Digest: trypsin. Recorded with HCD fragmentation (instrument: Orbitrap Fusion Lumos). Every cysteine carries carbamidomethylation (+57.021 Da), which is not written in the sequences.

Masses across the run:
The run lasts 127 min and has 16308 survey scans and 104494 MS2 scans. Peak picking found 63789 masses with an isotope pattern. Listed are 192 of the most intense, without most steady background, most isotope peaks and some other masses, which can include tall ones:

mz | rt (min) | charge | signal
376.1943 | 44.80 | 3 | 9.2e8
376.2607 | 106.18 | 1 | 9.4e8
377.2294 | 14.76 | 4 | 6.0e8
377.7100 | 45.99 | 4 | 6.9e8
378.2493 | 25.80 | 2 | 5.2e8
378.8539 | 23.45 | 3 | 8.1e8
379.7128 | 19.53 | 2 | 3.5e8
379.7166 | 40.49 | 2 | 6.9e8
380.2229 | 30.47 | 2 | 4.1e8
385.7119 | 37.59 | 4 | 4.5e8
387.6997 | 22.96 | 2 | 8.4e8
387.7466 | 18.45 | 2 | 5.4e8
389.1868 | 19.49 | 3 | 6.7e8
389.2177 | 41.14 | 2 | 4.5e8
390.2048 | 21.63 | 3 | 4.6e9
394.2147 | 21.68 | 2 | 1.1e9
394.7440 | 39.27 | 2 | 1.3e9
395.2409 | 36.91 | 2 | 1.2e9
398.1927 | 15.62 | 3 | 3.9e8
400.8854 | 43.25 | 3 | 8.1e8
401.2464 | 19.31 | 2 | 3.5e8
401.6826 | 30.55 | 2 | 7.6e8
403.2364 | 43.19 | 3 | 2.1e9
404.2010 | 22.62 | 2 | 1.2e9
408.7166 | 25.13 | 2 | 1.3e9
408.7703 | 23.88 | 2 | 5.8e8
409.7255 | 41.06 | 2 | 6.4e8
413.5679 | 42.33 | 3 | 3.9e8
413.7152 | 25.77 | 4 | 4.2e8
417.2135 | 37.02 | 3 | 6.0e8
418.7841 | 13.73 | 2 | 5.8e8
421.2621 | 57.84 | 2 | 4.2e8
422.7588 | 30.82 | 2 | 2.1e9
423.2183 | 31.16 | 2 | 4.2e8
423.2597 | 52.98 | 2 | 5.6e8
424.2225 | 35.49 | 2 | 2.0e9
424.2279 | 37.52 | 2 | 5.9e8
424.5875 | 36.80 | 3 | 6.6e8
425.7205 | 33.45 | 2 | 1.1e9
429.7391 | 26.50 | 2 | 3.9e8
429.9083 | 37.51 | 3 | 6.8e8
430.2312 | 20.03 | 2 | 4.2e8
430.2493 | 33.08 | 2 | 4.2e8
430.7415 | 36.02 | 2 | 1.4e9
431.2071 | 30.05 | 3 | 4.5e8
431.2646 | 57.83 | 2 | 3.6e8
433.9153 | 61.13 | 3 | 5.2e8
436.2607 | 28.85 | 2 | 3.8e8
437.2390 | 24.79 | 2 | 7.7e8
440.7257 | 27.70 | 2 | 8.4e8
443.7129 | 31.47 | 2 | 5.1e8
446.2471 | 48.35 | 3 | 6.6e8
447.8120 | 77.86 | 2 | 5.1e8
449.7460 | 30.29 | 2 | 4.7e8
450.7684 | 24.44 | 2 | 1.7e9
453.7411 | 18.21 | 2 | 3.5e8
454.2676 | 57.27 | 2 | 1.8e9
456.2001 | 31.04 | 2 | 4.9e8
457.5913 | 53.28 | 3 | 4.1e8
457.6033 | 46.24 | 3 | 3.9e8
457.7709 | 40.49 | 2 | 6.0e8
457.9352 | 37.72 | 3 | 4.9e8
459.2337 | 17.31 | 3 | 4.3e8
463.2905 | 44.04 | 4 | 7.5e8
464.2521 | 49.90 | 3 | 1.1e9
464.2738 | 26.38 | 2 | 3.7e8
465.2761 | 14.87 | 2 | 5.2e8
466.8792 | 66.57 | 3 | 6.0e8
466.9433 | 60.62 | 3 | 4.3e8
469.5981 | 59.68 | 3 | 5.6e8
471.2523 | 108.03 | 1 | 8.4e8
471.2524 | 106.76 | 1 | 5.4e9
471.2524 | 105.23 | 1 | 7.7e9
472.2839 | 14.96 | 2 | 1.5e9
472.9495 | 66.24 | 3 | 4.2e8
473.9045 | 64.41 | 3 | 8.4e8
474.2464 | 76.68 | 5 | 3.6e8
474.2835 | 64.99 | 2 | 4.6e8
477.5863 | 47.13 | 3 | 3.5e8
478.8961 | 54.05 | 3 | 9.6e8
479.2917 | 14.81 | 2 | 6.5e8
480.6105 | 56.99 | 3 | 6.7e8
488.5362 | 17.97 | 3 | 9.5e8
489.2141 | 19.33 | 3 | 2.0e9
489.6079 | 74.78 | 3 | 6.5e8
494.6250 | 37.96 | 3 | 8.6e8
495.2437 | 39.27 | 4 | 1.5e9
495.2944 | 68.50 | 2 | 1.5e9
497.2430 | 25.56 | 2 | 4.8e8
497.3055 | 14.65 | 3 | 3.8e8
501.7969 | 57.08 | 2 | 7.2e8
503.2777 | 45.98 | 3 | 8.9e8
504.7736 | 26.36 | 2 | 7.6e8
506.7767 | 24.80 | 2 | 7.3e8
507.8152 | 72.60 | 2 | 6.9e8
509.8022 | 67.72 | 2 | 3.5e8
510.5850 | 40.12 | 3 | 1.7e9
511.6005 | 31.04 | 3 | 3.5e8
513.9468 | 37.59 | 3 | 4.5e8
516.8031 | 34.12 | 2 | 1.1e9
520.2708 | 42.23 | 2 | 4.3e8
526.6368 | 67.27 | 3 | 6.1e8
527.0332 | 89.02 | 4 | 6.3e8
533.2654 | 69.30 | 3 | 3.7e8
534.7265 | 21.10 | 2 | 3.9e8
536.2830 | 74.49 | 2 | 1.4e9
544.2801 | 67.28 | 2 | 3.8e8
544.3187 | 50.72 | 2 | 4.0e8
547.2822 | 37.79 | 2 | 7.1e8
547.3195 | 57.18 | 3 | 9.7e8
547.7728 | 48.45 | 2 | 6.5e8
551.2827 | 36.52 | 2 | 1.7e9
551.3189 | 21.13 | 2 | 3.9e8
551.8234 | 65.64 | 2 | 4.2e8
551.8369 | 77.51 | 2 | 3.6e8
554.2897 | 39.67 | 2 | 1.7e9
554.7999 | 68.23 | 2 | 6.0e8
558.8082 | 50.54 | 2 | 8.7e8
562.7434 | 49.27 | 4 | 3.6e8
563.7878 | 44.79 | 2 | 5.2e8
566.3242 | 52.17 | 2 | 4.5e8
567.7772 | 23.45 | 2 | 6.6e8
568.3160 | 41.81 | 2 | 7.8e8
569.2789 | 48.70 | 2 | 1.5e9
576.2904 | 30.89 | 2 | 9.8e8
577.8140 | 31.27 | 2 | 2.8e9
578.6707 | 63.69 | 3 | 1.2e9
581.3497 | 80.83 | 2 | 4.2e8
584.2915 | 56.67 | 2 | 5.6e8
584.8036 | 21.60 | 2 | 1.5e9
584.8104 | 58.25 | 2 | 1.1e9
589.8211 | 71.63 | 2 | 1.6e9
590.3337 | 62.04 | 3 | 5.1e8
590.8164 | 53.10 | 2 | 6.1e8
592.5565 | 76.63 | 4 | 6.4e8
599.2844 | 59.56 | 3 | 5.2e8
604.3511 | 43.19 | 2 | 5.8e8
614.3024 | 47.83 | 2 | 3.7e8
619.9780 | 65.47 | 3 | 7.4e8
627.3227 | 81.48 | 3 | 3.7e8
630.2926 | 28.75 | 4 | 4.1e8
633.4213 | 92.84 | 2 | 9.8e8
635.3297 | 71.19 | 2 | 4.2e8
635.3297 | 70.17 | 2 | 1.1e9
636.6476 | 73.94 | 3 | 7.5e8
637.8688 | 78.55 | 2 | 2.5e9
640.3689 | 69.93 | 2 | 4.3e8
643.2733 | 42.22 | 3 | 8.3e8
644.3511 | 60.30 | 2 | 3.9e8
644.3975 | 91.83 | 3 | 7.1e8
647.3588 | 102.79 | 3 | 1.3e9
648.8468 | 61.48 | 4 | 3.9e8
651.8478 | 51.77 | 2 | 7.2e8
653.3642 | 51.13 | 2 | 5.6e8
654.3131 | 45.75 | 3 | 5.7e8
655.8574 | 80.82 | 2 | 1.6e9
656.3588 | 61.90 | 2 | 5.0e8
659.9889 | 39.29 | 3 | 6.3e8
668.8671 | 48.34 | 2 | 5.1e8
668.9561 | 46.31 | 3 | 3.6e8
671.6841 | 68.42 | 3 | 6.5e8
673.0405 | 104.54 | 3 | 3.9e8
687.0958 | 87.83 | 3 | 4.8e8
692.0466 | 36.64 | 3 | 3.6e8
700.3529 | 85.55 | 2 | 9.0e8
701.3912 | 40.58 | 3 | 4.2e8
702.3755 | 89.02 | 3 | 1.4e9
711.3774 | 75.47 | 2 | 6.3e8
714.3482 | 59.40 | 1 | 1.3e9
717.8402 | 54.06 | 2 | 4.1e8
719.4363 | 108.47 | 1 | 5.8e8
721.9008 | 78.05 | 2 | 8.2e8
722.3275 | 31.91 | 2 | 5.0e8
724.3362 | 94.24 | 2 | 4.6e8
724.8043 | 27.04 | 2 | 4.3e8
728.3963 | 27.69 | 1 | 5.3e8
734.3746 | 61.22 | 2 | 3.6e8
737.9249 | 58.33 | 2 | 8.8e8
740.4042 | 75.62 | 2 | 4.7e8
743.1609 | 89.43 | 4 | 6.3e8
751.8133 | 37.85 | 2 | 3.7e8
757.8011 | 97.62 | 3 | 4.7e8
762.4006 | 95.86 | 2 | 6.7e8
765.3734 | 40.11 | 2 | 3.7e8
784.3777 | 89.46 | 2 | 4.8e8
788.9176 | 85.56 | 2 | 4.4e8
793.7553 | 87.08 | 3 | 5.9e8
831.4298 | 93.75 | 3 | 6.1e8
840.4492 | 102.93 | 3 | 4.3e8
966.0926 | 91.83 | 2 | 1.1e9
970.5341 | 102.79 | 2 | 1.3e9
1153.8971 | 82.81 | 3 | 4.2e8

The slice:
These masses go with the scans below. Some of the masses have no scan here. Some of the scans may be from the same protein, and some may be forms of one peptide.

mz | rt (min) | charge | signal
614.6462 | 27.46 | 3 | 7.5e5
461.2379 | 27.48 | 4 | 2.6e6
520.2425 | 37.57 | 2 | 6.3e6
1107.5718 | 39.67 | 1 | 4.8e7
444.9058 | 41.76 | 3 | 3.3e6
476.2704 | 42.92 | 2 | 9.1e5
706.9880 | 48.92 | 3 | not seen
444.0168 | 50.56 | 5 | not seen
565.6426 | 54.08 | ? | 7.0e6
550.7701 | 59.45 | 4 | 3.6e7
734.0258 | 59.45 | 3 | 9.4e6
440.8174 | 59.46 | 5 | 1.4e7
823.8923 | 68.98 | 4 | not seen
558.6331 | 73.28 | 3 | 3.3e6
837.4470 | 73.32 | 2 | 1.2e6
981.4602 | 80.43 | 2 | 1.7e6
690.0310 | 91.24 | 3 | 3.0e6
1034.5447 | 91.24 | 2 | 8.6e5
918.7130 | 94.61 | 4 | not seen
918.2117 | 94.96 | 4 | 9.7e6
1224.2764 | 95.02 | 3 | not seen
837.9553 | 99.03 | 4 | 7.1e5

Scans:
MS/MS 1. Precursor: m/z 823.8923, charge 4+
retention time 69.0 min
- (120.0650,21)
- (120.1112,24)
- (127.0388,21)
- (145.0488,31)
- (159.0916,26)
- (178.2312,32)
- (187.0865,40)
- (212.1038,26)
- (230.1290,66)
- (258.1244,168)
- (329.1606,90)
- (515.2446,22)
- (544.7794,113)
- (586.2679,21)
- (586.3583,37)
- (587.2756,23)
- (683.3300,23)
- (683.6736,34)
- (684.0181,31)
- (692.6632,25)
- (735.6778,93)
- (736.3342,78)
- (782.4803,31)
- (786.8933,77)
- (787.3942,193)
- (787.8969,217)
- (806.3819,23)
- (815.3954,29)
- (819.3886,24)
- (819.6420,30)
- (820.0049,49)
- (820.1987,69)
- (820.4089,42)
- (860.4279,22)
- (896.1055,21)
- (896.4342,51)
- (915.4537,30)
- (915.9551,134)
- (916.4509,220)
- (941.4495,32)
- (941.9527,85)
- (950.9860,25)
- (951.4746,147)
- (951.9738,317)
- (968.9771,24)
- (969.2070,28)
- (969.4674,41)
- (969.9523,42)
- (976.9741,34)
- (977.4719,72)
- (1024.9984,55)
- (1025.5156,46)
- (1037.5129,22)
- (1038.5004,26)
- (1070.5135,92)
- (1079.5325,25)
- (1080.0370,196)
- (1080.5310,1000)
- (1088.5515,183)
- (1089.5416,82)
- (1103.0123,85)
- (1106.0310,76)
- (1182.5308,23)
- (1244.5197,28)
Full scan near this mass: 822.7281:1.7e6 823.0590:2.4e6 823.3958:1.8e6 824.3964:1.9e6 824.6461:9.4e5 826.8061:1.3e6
Marked peaks: 159.0916: immonium W, 515.2446: int PGSSSV, 544.7794: y11^2, 683.6736: y19^3, 692.6632: b19^3, 735.6778: b20^3, 819.3886: p-H2O^4, 819.6420: p-NH3^4, 896.4342: b17^2, 916.4509: y9-H2O, 969.9523: b18^2, 1024.9984: y19^2, 1038.5004: b19^2, 1080.5310: y20-H2O^2, 1088.5515: y11, 1089.5416: y20^2, 1103.0123: b20^2, 1244.5197: b12
Putative IDs:
1. AGQDHVDFGSTEPHTVLFHEPGSSSVWVGGR | low, 60%

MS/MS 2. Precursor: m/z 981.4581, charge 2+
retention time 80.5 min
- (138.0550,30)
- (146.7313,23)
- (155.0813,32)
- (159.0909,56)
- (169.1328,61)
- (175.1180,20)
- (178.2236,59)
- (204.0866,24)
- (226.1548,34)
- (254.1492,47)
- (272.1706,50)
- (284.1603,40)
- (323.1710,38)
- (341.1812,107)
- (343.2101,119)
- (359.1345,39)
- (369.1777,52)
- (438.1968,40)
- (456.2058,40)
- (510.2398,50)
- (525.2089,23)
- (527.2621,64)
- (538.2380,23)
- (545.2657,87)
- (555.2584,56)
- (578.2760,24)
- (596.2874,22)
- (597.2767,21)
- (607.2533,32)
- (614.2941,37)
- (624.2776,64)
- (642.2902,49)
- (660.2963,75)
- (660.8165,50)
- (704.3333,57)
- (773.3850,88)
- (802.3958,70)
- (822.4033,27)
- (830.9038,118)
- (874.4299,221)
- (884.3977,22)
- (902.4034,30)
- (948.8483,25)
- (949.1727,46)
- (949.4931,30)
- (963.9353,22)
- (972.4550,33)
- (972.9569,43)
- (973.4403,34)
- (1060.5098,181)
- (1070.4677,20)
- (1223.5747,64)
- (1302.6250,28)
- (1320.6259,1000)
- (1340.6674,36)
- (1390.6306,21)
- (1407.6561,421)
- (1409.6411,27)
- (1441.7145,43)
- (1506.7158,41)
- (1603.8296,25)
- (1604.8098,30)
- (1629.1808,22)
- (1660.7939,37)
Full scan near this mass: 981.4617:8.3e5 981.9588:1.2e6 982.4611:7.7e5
Marked peaks: 155.0813: int GP, 159.0909: immonium W, 175.1180: y1, 254.1492: int GPV, 272.1706: y2, 284.1603: int PVS, 341.1812: int GPVS, 343.2101: y3, 359.1345: b3, 369.1777: int DGPV, 527.2621: y5-H2O, 545.2657: y5, 555.2584: b5, 614.2941: a6, 624.2776: b6-H2O, 642.2902: b6, 660.2963: y6, 660.8165: y11^2, 704.3333: y12^2, 773.3850: y7, 802.3958: y14^2, 830.9038: y15^2, 874.4299: y8, 884.3977: b8-H2O, 902.4034: b8, 972.4550: p-H2O^2, 972.9569: p-H2O^2 isotope, 1060.5098: y9, 1070.4677: b9-H2O, 1223.5747: y10, 1302.6250: b11, 1320.6259: y11, 1390.6306: y12-NH3, 1407.6561: y12, 1506.7158: y13, 1660.7939: y15
Putative IDs:
1. WDGPVSPYWTLDSDAPR | very high, 99%

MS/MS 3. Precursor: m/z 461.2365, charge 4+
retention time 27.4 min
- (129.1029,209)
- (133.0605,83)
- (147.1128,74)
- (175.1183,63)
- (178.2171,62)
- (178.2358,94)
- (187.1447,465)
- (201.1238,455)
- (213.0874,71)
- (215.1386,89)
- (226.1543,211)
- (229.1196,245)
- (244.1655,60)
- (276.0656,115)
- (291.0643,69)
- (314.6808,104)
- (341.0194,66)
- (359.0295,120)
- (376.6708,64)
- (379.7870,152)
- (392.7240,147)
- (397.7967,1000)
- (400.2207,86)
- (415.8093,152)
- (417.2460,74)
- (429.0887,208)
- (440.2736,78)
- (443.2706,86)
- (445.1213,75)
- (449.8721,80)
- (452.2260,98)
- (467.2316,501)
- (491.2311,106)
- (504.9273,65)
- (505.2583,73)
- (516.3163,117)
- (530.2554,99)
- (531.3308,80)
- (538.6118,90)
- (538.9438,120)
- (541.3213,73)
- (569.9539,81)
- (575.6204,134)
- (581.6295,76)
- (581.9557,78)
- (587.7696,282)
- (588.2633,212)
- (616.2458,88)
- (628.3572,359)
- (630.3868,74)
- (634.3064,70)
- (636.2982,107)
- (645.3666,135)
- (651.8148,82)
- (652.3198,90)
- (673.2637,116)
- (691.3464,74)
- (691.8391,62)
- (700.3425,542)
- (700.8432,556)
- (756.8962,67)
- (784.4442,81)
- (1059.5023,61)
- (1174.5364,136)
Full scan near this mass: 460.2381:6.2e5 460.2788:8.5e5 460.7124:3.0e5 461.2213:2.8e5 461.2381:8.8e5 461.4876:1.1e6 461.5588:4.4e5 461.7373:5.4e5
Marked peaks: 129.1029: y1-H2O, 147.1128: y1, 201.1238: a2, 229.1196: b2, 314.6808: y5^2, 392.7240: y7^2, 440.2736: y3, 467.2316: y12^3, 504.9273: y13^3, 505.2583: y13^3 isotope, 530.2554: y9^2, 538.6118: y14^3, 538.9438: y14^3 isotope, 541.3213: y4, 581.6295: y15^3, 587.7696: y10^2, 616.2458: int PKN(+0.98)CD, 628.3572: y5, 651.8148: y11^2, 652.3198: y11^2 isotope, 673.2637: int PKN(+0.98)CDG, 691.3464: y12-H2O^2, 691.8391: y12-NH3^2, 700.3425: y12^2, 700.8432: y12^2 isotope, 756.8962: y13^2, 784.4442: y7, 1059.5023: y9, 1174.5364: y10
Putative IDs:
1. VETLPKN(+0.98)CDGVSTHRK | very high, 99%

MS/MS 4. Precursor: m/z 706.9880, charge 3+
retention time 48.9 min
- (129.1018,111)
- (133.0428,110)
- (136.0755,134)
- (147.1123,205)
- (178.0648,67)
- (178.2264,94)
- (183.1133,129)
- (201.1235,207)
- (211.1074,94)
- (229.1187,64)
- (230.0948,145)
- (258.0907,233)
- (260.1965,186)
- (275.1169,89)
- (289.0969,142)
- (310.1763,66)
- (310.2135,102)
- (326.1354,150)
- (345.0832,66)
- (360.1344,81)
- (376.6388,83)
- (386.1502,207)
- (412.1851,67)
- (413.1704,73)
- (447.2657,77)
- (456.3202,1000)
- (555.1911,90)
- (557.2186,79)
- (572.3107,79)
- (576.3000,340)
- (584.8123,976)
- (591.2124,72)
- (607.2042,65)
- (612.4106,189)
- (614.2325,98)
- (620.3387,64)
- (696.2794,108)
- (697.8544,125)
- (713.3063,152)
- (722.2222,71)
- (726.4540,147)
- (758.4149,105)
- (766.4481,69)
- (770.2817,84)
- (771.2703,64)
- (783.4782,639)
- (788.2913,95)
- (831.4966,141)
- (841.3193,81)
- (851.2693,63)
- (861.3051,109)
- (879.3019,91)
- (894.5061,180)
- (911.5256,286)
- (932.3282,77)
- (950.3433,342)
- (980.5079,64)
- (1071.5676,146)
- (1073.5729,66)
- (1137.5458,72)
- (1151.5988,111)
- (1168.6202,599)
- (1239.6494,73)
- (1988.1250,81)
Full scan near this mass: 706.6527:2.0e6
Marked peaks: 129.1018: y1-H2O, 133.0428: immonium C(cam), 147.1123: y1, 201.1235: a2, 211.1074: b2-H2O, 229.1187: b2, 230.0948: int PC-CO, 258.0907: int PC, 260.1965: y2, 289.0969: int CQ, 310.2135: int PVL, 326.1354: b3-H2O, 360.1344: int QCA, 386.1502: int PCQ, 413.1704: b4-H2O, 456.3202: y4, 557.2186: int PCQGN, 576.3000: y11-NH3^2, 584.8123: y11^2, 591.2124: b5, 612.4106: y6, 620.3387: y12^2, 726.4540: y7, 766.4481: y8-NH3, 783.4782: y8, 879.3019: b7, 894.5061: y9-NH3, 911.5256: y9, 932.3282: b8-H2O, 950.3433: b8, 1071.5676: y10, 1151.5988: y11-NH3, 1168.6202: y11, 1239.6494: y12
Putative IDs:
1. EVDSCQCAPCQGNGVPVLK at M+1 | very high, 99%

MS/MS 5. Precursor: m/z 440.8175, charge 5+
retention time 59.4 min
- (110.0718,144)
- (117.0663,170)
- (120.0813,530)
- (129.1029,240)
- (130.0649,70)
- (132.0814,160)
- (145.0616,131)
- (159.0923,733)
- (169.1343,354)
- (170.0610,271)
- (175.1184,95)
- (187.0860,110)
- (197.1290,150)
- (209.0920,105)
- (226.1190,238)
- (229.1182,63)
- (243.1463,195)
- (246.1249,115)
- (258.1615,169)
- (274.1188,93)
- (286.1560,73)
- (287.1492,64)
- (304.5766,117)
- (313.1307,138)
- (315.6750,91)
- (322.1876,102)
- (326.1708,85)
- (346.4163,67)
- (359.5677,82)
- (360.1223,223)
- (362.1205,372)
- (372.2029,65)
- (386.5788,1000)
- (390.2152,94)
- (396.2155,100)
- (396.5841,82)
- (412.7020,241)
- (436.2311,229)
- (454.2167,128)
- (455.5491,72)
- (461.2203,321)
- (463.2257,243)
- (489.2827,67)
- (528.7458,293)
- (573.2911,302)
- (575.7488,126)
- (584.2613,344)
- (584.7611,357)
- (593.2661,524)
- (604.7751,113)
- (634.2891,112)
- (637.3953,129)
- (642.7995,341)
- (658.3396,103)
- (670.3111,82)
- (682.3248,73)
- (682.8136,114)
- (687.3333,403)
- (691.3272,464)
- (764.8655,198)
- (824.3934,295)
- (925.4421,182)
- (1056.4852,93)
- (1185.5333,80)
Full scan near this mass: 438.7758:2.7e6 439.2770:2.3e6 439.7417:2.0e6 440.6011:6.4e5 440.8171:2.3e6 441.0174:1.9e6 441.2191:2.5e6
Marked peaks: 110.0718: immonium H, 117.0663: a2, 120.0813: immonium F, 145.0616: b2, 159.0923: immonium W, 169.1343: int PV-CO, 175.1184: y1, 197.1290: int PV, 229.1182: int VE, 243.1463: int NK, 246.1249: int SW-CO, 258.1615: int WV-CO, 274.1188: int SW, 286.1560: int WV, 287.1492: y4^2, 313.1307: b3-H2O, 322.1876: y2, 326.1708: int PVE, 390.2152: int NKF, 412.7020: y6^2, 436.2311: y3, 454.2167: y7-H2O^2, 461.2203: y11^3, 463.2257: y7^2, 489.2827: int VNKF, 528.7458: y8^2, 573.2911: y4, 584.2613: y9-H2O^2, 584.7611: y9-H2O^2 isotope, 593.2661: y9^2, 634.2891: y10-NH3^2, 642.7995: y10^2, 670.3111: y5-NH3, 682.3248: y11-H2O^2, 682.8136: y11-NH3^2, 687.3333: y5, 691.3272: y11^2, 764.8655: y12^2, 824.3934: y6, 925.4421: y7, 1056.4852: y8, 1185.5333: y9
Putative IDs:
1. GSWVNKFPVEMTHNHNFR | very high, 99%

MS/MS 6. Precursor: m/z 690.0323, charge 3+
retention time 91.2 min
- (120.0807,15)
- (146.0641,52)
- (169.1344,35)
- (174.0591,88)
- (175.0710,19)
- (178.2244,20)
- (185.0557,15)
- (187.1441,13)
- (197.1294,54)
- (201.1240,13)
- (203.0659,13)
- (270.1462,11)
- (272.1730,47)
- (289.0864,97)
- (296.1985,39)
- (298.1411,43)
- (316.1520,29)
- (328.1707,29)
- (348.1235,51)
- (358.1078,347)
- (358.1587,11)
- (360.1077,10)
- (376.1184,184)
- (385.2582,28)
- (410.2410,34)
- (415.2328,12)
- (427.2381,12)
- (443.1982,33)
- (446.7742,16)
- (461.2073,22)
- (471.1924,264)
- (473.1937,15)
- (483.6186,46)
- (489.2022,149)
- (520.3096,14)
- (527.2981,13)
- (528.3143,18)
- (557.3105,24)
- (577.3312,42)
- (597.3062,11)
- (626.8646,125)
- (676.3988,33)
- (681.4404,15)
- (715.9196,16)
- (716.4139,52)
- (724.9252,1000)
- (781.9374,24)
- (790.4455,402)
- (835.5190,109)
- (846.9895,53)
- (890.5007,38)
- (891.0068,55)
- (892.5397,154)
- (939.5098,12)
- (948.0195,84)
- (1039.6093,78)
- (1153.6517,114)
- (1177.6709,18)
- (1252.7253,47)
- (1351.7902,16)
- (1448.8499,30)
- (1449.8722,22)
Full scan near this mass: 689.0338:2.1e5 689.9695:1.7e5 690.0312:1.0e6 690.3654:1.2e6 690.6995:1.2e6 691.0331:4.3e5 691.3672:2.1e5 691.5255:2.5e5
Marked peaks: 120.0807: immonium F, 146.0641: a1, 169.1344: int PV-CO, 174.0591: b1, 175.0710: int DS-CO, 185.0557: int DS-H2O, 197.1294: int PV, 201.1240: int SL, 203.0659: int DS, 272.1730: y2, 289.0864: b2, 296.1985: int PVV, 298.1411: int DSL-H2O, 316.1520: int DSL, 328.1707: int MPV, 348.1235: a3, 358.1078: b3-H2O, 376.1184: b3, 385.2582: y3, 410.2410: int PVVN, 427.2381: int MPVV, 446.7742: y9^2, 461.2073: a4, 471.1924: b4-H2O, 489.2022: b4, 520.3096: y10^2, 557.3105: int PVVNF, 577.3312: y11^2, 626.8646: y12^2, 676.3988: y13^2, 681.4404: y6, 716.4139: y14-NH3^2, 724.9252: y14^2, 781.9374: y15-NH3^2, 790.4455: y15^2, 835.5190: y8, 846.9895: y16^2, 890.5007: y17^2, 891.0068: y17^2 isotope, 892.5397: y9, 939.5098: y18-NH3^2, 948.0195: y18^2, 1039.6093: y10, 1153.6517: y11, 1252.7253: y12, 1351.7902: y13, 1448.8499: y14
Putative IDs:
1. (+42.01)-MDSLMPVVNFGPGPAKLPR | very high, 99%

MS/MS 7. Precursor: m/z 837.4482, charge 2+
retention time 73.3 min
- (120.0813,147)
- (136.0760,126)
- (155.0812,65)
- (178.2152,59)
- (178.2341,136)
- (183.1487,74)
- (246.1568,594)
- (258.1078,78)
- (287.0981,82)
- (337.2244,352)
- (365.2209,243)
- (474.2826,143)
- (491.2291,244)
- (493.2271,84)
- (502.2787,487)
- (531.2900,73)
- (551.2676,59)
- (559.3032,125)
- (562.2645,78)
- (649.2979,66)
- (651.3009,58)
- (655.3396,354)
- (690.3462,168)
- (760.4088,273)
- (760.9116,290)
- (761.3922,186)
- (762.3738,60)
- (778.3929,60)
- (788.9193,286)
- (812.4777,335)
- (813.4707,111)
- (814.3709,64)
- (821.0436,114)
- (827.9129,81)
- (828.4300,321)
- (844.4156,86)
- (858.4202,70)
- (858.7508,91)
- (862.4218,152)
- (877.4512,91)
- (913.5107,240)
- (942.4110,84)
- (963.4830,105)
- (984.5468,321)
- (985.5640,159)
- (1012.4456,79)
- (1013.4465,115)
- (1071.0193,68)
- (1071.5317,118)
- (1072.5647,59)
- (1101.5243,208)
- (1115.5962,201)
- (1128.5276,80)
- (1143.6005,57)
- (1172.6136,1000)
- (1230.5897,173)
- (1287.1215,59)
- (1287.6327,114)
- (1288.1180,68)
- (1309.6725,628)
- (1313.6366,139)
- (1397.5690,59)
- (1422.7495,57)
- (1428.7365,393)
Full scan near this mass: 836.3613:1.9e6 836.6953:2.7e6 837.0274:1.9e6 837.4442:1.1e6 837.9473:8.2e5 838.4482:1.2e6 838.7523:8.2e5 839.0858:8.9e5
Marked peaks: 155.0812: b2, 246.1568: y2, 337.2244: a4, 365.2209: b4, 474.2826: a5, 502.2787: b5, 531.2900: y5, 559.3032: b6, 655.3396: y13^2, 690.3462: b7, 760.4088: y15^2, 760.9116: y15^2 isotope, 788.9193: y16^2, 844.4156: b9-H2O, 862.4218: b9, 913.5107: y9, 984.5468: y10, 1072.5647: b11, 1115.5962: y11, 1143.6005: b12, 1172.6136: y12, 1309.6725: y13, 1422.7495: y14, 1428.7365: b15
Putative IDs:
1. PGPIHGMATPLAGIDAR | very high, 99%

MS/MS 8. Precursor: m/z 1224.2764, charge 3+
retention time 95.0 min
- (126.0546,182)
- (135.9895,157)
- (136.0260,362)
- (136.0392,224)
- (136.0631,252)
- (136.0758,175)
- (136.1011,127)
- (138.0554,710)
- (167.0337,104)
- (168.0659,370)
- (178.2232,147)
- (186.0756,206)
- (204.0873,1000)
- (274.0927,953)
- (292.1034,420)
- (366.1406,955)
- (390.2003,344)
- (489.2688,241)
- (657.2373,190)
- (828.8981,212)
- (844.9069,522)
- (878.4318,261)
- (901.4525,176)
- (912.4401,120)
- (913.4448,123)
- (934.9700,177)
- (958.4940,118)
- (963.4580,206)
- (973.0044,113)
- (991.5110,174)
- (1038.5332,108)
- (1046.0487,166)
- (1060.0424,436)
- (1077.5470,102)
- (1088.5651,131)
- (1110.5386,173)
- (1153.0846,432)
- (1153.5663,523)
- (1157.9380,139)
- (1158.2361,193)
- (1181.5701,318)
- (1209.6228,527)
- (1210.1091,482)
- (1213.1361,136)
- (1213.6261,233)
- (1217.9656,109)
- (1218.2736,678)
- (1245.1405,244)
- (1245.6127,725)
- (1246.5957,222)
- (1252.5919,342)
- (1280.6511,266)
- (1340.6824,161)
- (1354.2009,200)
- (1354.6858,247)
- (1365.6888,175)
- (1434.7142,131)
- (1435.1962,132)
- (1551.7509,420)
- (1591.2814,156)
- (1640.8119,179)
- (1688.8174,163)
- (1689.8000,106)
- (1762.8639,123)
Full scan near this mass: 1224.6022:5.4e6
Marked peaks: 390.2003: y3, 489.2688: y4, 828.8981: b15^2, 844.9069: y16^2, 878.4318: b16^2, 901.4525: y17^2, 913.4448: b9, 934.9700: b17^2, 963.4580: y9, 991.5110: b18^2, 1060.0424: b19^2, 1088.5651: b20^2, 1110.5386: y10, 1153.0846: b21^2, 1181.5701: y11, 1209.6228: b22^2, 1213.1361: y22^2, 1218.2736: p-NH3^3, 1245.1405: b23^2, 1252.5919: y12, 1280.6511: b24^2, 1354.2009: b25^2, 1365.6888: y13, 1551.7509: y15, 1591.2814: b30^2, 1640.8119: b31^2, 1688.8174: y16
Putative IDs:
1. VVGGEDAERGQFPWQVLLHGEIAAFCGGSIVNEK at M+1 | high, 90%

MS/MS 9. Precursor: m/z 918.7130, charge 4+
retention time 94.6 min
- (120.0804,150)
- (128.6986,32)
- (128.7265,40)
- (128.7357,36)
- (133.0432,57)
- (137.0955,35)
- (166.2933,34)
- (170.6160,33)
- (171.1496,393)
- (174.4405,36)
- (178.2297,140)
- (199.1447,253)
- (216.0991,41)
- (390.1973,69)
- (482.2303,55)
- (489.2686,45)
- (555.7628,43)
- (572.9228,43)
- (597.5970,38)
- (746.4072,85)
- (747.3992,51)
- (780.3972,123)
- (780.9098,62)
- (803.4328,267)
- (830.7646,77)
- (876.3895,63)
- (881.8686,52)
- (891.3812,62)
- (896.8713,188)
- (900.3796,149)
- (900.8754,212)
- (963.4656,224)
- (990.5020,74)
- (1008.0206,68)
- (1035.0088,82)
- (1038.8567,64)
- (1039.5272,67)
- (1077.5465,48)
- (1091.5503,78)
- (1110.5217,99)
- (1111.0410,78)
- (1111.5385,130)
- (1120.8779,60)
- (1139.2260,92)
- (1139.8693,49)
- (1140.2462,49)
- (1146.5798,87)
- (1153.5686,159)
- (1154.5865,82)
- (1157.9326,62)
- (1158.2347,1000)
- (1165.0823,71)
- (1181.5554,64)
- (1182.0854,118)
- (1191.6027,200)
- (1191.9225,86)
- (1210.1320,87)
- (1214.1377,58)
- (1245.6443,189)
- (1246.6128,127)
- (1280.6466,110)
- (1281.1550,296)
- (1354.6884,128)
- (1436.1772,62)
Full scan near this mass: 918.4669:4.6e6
Marked peaks: 120.0804: immonium F, 133.0432: immonium C(cam), 171.1496: a2, 199.1447: b2, 390.1973: y3, 482.2303: y9^2, 489.2686: y4, 555.7628: y10^2, 746.4072: y7, 803.4328: y8, 963.4656: y9, 1110.5217: y10, 1181.5554: y11, 1280.6466: b24^2, 1281.1550: b24^2 isotope
Putative IDs:
1. VVGGEDAERGQFPWQVLLHGEIAAFCGGSIVNEK at M+2 | low, 50%
2. VVGGEDAERGQFPWQ(+0.98)VLLHGEIAAFCGGSIVNEK at M+1 | very low, 5%
The extra dalton could be deamidation or an isotope peak.

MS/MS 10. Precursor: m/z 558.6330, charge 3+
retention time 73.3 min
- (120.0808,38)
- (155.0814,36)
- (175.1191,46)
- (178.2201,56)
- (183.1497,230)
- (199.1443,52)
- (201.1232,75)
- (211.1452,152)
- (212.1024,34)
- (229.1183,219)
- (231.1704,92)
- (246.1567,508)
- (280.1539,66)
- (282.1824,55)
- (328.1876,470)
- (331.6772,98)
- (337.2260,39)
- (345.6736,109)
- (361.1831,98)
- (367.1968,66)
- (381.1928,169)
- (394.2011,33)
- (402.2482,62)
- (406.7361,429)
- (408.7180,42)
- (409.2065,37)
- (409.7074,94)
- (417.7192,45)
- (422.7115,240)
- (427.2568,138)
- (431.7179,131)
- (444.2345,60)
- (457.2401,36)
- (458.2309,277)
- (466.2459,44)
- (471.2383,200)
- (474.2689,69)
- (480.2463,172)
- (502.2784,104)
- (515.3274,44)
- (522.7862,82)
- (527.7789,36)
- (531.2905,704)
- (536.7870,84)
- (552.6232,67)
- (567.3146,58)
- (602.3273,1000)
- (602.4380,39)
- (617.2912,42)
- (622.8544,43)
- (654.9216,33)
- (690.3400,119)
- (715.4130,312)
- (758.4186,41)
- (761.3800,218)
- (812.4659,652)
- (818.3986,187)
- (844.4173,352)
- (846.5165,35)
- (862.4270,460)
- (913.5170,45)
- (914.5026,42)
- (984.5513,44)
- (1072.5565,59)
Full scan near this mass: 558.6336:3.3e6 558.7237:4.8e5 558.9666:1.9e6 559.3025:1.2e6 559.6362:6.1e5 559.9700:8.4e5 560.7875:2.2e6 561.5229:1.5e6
Same neutral mass as scan 7, in a different charge state and at about the same time. Recurring here: that scan's b5, b7, b9, b11, y2, y5, y9 and y10.
Marked peaks: 155.0814: b2, 175.1191: y1, 183.1497: int PI-CO, 201.1232: int ID-CO, 211.1452: int PI, 229.1183: int ID, 246.1567: y2, 280.1539: b6^2, 282.1824: int PLA, 345.6736: b7^2, 361.1831: y3, 381.1928: b8^2, 406.7361: y8^2, 422.7115: b9-H2O^2, 431.7179: b9^2, 457.2401: y4-NH3, 471.2383: b10-H2O^2, 474.2689: y4, 480.2463: b10^2, 502.2784: b5, 527.7789: b11-H2O^2, 531.2905: y5, 536.7870: b11^2, 567.3146: int PLAGID, 602.3273: y6, 690.3400: b7, 715.4130: y7, 761.3800: b8, 812.4659: y8, 844.4173: b9-H2O, 862.4270: b9, 913.5170: y9, 984.5513: y10, 1072.5565: b11
Putative IDs:
1. PGPIHGMATPLAGIDAR | very high, 99%

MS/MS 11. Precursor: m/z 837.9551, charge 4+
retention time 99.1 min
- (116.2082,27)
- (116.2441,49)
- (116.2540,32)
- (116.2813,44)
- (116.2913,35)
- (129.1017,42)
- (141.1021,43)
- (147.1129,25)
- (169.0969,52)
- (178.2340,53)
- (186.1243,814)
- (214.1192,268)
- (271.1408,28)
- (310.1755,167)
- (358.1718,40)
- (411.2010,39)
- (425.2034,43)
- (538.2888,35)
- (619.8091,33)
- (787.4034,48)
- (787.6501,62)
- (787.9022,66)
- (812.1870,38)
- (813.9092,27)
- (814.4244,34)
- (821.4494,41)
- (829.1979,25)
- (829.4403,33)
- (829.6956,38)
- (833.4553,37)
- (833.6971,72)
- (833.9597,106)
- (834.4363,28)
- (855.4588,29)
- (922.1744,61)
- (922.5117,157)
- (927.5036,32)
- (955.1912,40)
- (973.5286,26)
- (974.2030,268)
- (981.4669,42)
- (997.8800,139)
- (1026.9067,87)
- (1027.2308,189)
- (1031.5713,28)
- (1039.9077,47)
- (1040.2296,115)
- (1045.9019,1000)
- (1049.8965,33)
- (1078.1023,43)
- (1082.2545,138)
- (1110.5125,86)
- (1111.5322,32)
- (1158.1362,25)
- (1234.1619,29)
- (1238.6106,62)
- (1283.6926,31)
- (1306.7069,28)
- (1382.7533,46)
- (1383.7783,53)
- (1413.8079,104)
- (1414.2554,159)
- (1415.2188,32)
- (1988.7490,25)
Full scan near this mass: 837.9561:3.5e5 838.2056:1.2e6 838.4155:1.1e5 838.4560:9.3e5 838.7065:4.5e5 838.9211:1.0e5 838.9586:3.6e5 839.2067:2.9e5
Marked peaks: 129.1017: y1-H2O, 147.1129: y1, 186.1243: a2, 214.1192: b2, 271.1408: b3, 310.1755: y2, 358.1718: b4, 411.2010: b5-H2O, 425.2034: y3, 538.2888: y4, 619.8091: y10^2, 813.9092: y14^2, 821.4494: y7, 833.4553: p-H2O^4, 833.6971: p-NH3^4, 855.4588: y22^3, 922.1744: y24^3, 922.5117: y24^3 isotope, 955.1912: y25^3, 974.2030: y26^3, 981.4669: y8, 997.8800: y27^3, 1026.9067: y28^3, 1045.9019: y29^3, 1110.5125: y9, 1238.6106: y10, 1382.7533: y24^2
Putative IDs:
1. NVGSAGVTVVIIRDDLLGFALKECPSVLDYK | very high, 99%

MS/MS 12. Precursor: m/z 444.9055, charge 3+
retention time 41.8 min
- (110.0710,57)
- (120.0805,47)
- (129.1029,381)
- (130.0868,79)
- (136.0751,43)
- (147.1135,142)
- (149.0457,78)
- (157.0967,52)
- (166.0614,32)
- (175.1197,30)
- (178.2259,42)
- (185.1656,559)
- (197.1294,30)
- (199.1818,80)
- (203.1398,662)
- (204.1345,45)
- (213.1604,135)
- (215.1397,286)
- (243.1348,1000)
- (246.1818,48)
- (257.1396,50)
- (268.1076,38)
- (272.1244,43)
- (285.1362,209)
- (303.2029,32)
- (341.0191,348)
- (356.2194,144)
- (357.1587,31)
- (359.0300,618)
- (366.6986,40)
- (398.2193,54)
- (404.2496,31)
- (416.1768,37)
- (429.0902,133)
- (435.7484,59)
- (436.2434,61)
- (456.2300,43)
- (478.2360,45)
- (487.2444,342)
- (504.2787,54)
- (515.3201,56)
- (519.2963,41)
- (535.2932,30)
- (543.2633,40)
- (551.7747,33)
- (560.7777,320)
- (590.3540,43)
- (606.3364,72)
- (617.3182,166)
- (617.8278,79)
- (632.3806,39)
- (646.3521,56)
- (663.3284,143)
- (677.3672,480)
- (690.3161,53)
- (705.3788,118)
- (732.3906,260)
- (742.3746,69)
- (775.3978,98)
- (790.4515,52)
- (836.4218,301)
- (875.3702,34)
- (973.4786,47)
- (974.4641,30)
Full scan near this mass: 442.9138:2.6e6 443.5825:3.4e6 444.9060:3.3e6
Marked peaks: 110.0710: immonium H, 120.0805: immonium F, 129.1029: y1-H2O, 130.0868: y1-NH3, 147.1135: y1, 185.1656: a2, 213.1604: b2, 246.1818: y2, 398.2193: int IFH, 416.1768: int FHM, 478.2360: y8-H2O^2, 487.2444: y8^2, 551.7747: y9-H2O^2, 560.7777: y9^2, 590.3540: y5, 617.3182: y10^2, 705.3788: y6, 836.4218: y7, 973.4786: y8
Putative IDs:
1. VIFHMDSEKVK | very high, 99%

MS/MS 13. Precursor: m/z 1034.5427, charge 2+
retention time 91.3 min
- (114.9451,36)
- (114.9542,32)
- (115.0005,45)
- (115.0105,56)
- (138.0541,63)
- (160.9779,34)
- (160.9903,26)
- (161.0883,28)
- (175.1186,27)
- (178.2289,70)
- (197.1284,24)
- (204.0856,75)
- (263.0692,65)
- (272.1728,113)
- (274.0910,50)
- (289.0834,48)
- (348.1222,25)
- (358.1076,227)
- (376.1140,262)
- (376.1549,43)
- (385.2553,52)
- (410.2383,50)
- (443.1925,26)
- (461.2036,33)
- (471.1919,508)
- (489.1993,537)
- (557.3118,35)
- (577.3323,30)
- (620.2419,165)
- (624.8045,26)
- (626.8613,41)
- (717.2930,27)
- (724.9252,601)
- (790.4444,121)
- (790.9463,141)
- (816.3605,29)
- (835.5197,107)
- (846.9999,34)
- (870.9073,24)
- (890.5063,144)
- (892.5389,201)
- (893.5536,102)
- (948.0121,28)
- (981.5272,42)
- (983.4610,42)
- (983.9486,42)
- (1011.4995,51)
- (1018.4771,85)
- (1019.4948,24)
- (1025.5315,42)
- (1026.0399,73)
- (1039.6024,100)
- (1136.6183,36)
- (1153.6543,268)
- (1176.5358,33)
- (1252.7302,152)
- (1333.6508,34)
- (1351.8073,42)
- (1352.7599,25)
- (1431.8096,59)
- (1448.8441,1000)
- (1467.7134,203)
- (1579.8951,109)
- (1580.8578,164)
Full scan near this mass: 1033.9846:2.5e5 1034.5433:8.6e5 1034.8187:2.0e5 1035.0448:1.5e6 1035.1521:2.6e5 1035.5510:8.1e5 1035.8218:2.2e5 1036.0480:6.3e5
Same neutral mass as scan 6, at another charge and at about the same time. The peaks in common include that scan's y12^2, y13, y14, y14^2, y15^2, y16^2, y17^2 and y18^2.
Marked peaks: 175.1186: y1, 197.1284: int PV, 272.1728: y2, 289.0834: b2, 348.1222: a3, 358.1076: b3-H2O, 376.1140: b3, 385.2553: y3, 410.2383: int PVVN, 471.1919: b4-H2O, 489.1993: b4, 557.3118: int PVVNF, 577.3323: y11^2, 620.2419: b5, 626.8613: y12^2, 717.2930: b6, 724.9252: y14^2, 790.4444: y15^2, 790.9463: y15^2 isotope, 816.3605: b7, 835.5197: y8, 846.9999: y16^2, 890.5063: y17^2, 892.5389: y9, 948.0121: y18^2, 1025.5315: p-H2O^2, 1026.0399: p-NH3^2, 1039.6024: y10, 1136.6183: y11-NH3, 1153.6543: y11, 1176.5358: b10, 1252.7302: y12, 1351.8073: y13, 1431.8096: y14-NH3, 1448.8441: y14, 1579.8951: y15
Putative IDs:
1. (+42.01)-MDSLMPVVNFGPGPAKLPR | very high, 99%

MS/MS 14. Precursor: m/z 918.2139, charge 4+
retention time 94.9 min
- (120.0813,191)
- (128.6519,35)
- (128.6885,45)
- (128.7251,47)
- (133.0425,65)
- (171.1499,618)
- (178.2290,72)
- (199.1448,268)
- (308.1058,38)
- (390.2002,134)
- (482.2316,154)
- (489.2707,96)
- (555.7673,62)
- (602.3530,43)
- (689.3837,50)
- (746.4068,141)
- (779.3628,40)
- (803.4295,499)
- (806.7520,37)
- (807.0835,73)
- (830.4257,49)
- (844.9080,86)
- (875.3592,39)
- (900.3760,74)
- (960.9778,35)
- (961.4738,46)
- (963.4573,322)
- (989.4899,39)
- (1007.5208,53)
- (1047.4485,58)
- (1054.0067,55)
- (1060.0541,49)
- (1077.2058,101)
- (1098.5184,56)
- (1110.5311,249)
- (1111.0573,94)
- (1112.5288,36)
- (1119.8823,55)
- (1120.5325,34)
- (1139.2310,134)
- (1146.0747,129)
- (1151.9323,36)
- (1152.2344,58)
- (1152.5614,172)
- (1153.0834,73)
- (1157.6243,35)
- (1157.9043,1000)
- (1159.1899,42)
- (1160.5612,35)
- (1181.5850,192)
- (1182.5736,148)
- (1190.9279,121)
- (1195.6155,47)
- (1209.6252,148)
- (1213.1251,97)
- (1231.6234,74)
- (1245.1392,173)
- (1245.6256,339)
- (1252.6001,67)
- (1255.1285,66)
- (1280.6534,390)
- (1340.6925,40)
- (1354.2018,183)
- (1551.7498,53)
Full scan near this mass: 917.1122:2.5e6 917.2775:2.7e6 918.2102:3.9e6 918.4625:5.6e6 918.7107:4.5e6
Marked peaks: 120.0813: immonium F, 133.0425: immonium C(cam), 171.1499: a2, 199.1448: b2, 308.1058: int FC, 390.2002: y3, 482.2316: y9^2, 489.2707: y4, 555.7673: y10^2, 602.3530: y5, 689.3837: y6, 746.4068: y7, 803.4295: y8, 806.7520: b22^3, 807.0835: b22^3 isotope, 830.4257: b23^3, 844.9080: y16^2, 963.4573: y9, 1007.5208: y19^2, 1060.0541: b19^2, 1098.5184: b11, 1110.5311: y10, 1119.8823: y30^3, 1153.0834: b21^2, 1157.9043: y32^3, 1181.5850: y11, 1190.9279: y33^3, 1209.6252: b22^2, 1213.1251: y22^2, 1245.1392: b23^2, 1252.6001: y12, 1280.6534: b24^2, 1354.2018: b25^2, 1551.7498: y15
Putative IDs:
1. VVGGEDAERGQFPWQVLLHGEIAAFCGGSIVNEK | very high, 99%

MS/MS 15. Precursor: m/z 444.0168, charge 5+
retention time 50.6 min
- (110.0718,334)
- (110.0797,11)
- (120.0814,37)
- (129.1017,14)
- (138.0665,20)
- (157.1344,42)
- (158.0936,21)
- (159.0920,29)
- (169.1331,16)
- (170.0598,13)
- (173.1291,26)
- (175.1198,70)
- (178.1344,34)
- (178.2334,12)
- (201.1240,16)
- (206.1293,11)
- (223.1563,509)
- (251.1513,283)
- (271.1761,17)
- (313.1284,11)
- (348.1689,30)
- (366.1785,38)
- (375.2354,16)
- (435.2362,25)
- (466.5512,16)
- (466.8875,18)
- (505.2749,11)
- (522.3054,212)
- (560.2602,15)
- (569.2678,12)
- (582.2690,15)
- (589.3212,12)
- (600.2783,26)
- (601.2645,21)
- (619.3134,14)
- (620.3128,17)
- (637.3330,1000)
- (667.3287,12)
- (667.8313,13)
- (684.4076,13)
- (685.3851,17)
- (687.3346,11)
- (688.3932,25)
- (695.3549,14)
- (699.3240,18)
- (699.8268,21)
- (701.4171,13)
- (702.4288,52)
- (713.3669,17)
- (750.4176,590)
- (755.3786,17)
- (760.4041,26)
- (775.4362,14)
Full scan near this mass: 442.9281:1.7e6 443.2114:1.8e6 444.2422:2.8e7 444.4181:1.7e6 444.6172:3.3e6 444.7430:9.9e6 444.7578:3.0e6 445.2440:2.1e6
Relative to scan 5, this peptide measures about 16.00 Da heavier. Recurring here: that scan's y1 and y5. Moved by the same mass, divided by the ion's charge: that scan's y9^2 to 601.2645, y11^2 to 699.3240, y11^3 to 466.5512.
Marked peaks: 110.0718: immonium H, 120.0814: immonium F, 158.0936: y1-NH3, 159.0920: immonium W, 175.1198: y1, 313.1284: b3-H2O, 466.5512: y11^3, 466.8875: y11^3 isotope, 569.2678: y9-CH4SO^2, 601.2645: y9^2, 667.3287: y11-CH4SO^2, 667.8313: y11-CH4SO^2 isotope, 687.3346: y5, 699.3240: y11^2, 699.8268: y11^2 isotope
Putative IDs:
1. GSWVNKFPVEM(+15.99)THNHNFR | low, 60%

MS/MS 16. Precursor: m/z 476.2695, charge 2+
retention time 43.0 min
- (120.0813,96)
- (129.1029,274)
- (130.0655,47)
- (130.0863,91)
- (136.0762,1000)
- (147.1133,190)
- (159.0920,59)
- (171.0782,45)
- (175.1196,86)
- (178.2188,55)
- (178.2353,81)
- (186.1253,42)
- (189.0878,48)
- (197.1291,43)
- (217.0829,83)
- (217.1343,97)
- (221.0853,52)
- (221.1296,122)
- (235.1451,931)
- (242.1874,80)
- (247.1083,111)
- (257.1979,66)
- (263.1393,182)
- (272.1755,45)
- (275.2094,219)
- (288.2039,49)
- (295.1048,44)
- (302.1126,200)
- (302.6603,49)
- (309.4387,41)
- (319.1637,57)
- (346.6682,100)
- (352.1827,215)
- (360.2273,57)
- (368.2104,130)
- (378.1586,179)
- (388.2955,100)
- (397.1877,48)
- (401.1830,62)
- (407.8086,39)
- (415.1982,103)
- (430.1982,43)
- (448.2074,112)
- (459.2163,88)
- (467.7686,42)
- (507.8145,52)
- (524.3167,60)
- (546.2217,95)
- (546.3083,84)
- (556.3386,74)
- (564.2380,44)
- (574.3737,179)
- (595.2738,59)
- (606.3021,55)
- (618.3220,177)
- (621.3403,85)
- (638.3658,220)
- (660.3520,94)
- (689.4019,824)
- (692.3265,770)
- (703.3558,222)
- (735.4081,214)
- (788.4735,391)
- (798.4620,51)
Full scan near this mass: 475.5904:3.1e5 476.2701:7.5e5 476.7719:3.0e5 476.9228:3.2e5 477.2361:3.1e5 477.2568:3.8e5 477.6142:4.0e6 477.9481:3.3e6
Marked peaks: 129.1029: y1-H2O, 130.0863: y1-NH3, 136.0762: immonium Y, 147.1133: y1, 159.0920: immonium W, 235.1451: a2, 242.1874: int IK, 257.1979: y2-H2O, 263.1393: b2, 275.2094: y2, 302.1126: int DW, 378.1586: b3, 388.2955: y3, 401.1830: int VDW, 415.1982: int DWI, 564.2380: b4, 574.3737: y4, 689.4019: y5, 788.4735: y6
Putative IDs:
1. YVDWIKK | very high, 99%

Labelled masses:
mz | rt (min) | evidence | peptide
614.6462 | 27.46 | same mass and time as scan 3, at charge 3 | VETLPKN(+0.98)CDGVSTHRK
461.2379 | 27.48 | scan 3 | VETLPKN(+0.98)CDGVSTHRK
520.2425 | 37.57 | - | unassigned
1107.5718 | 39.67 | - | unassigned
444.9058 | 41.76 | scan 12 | VIFHMDSEKVK
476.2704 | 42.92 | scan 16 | YVDWIKK
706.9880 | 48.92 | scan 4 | EVDSCQCAPCQGNGVPVLK at M+1
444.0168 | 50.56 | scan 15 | GSWVNKFPVEM(+15.99)THNHNFR (uncertain)
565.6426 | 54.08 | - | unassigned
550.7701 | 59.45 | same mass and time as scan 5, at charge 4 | GSWVNKFPVEMTHNHNFR
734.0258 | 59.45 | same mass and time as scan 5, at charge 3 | GSWVNKFPVEMTHNHNFR
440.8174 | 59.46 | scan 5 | GSWVNKFPVEMTHNHNFR
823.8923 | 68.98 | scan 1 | AGQDHVDFGSTEPHTVLFHEPGSSSVWVGGR (uncertain)
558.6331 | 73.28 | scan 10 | PGPIHGMATPLAGIDAR
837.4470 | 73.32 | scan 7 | PGPIHGMATPLAGIDAR
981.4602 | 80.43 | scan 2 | WDGPVSPYWTLDSDAPR
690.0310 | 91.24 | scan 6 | (+42.01)-MDSLMPVVNFGPGPAKLPR
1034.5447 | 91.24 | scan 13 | (+42.01)-MDSLMPVVNFGPGPAKLPR
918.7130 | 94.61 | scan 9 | VVGGEDAERGQFPWQVLLHGEIAAFCGGSIVNEK at M+2 (uncertain)
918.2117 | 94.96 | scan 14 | VVGGEDAERGQFPWQVLLHGEIAAFCGGSIVNEK
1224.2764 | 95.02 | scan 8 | VVGGEDAERGQFPWQVLLHGEIAAFCGGSIVNEK at M+1
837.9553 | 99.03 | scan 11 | NVGSAGVTVVIIRDDLLGFALKECPSVLDYK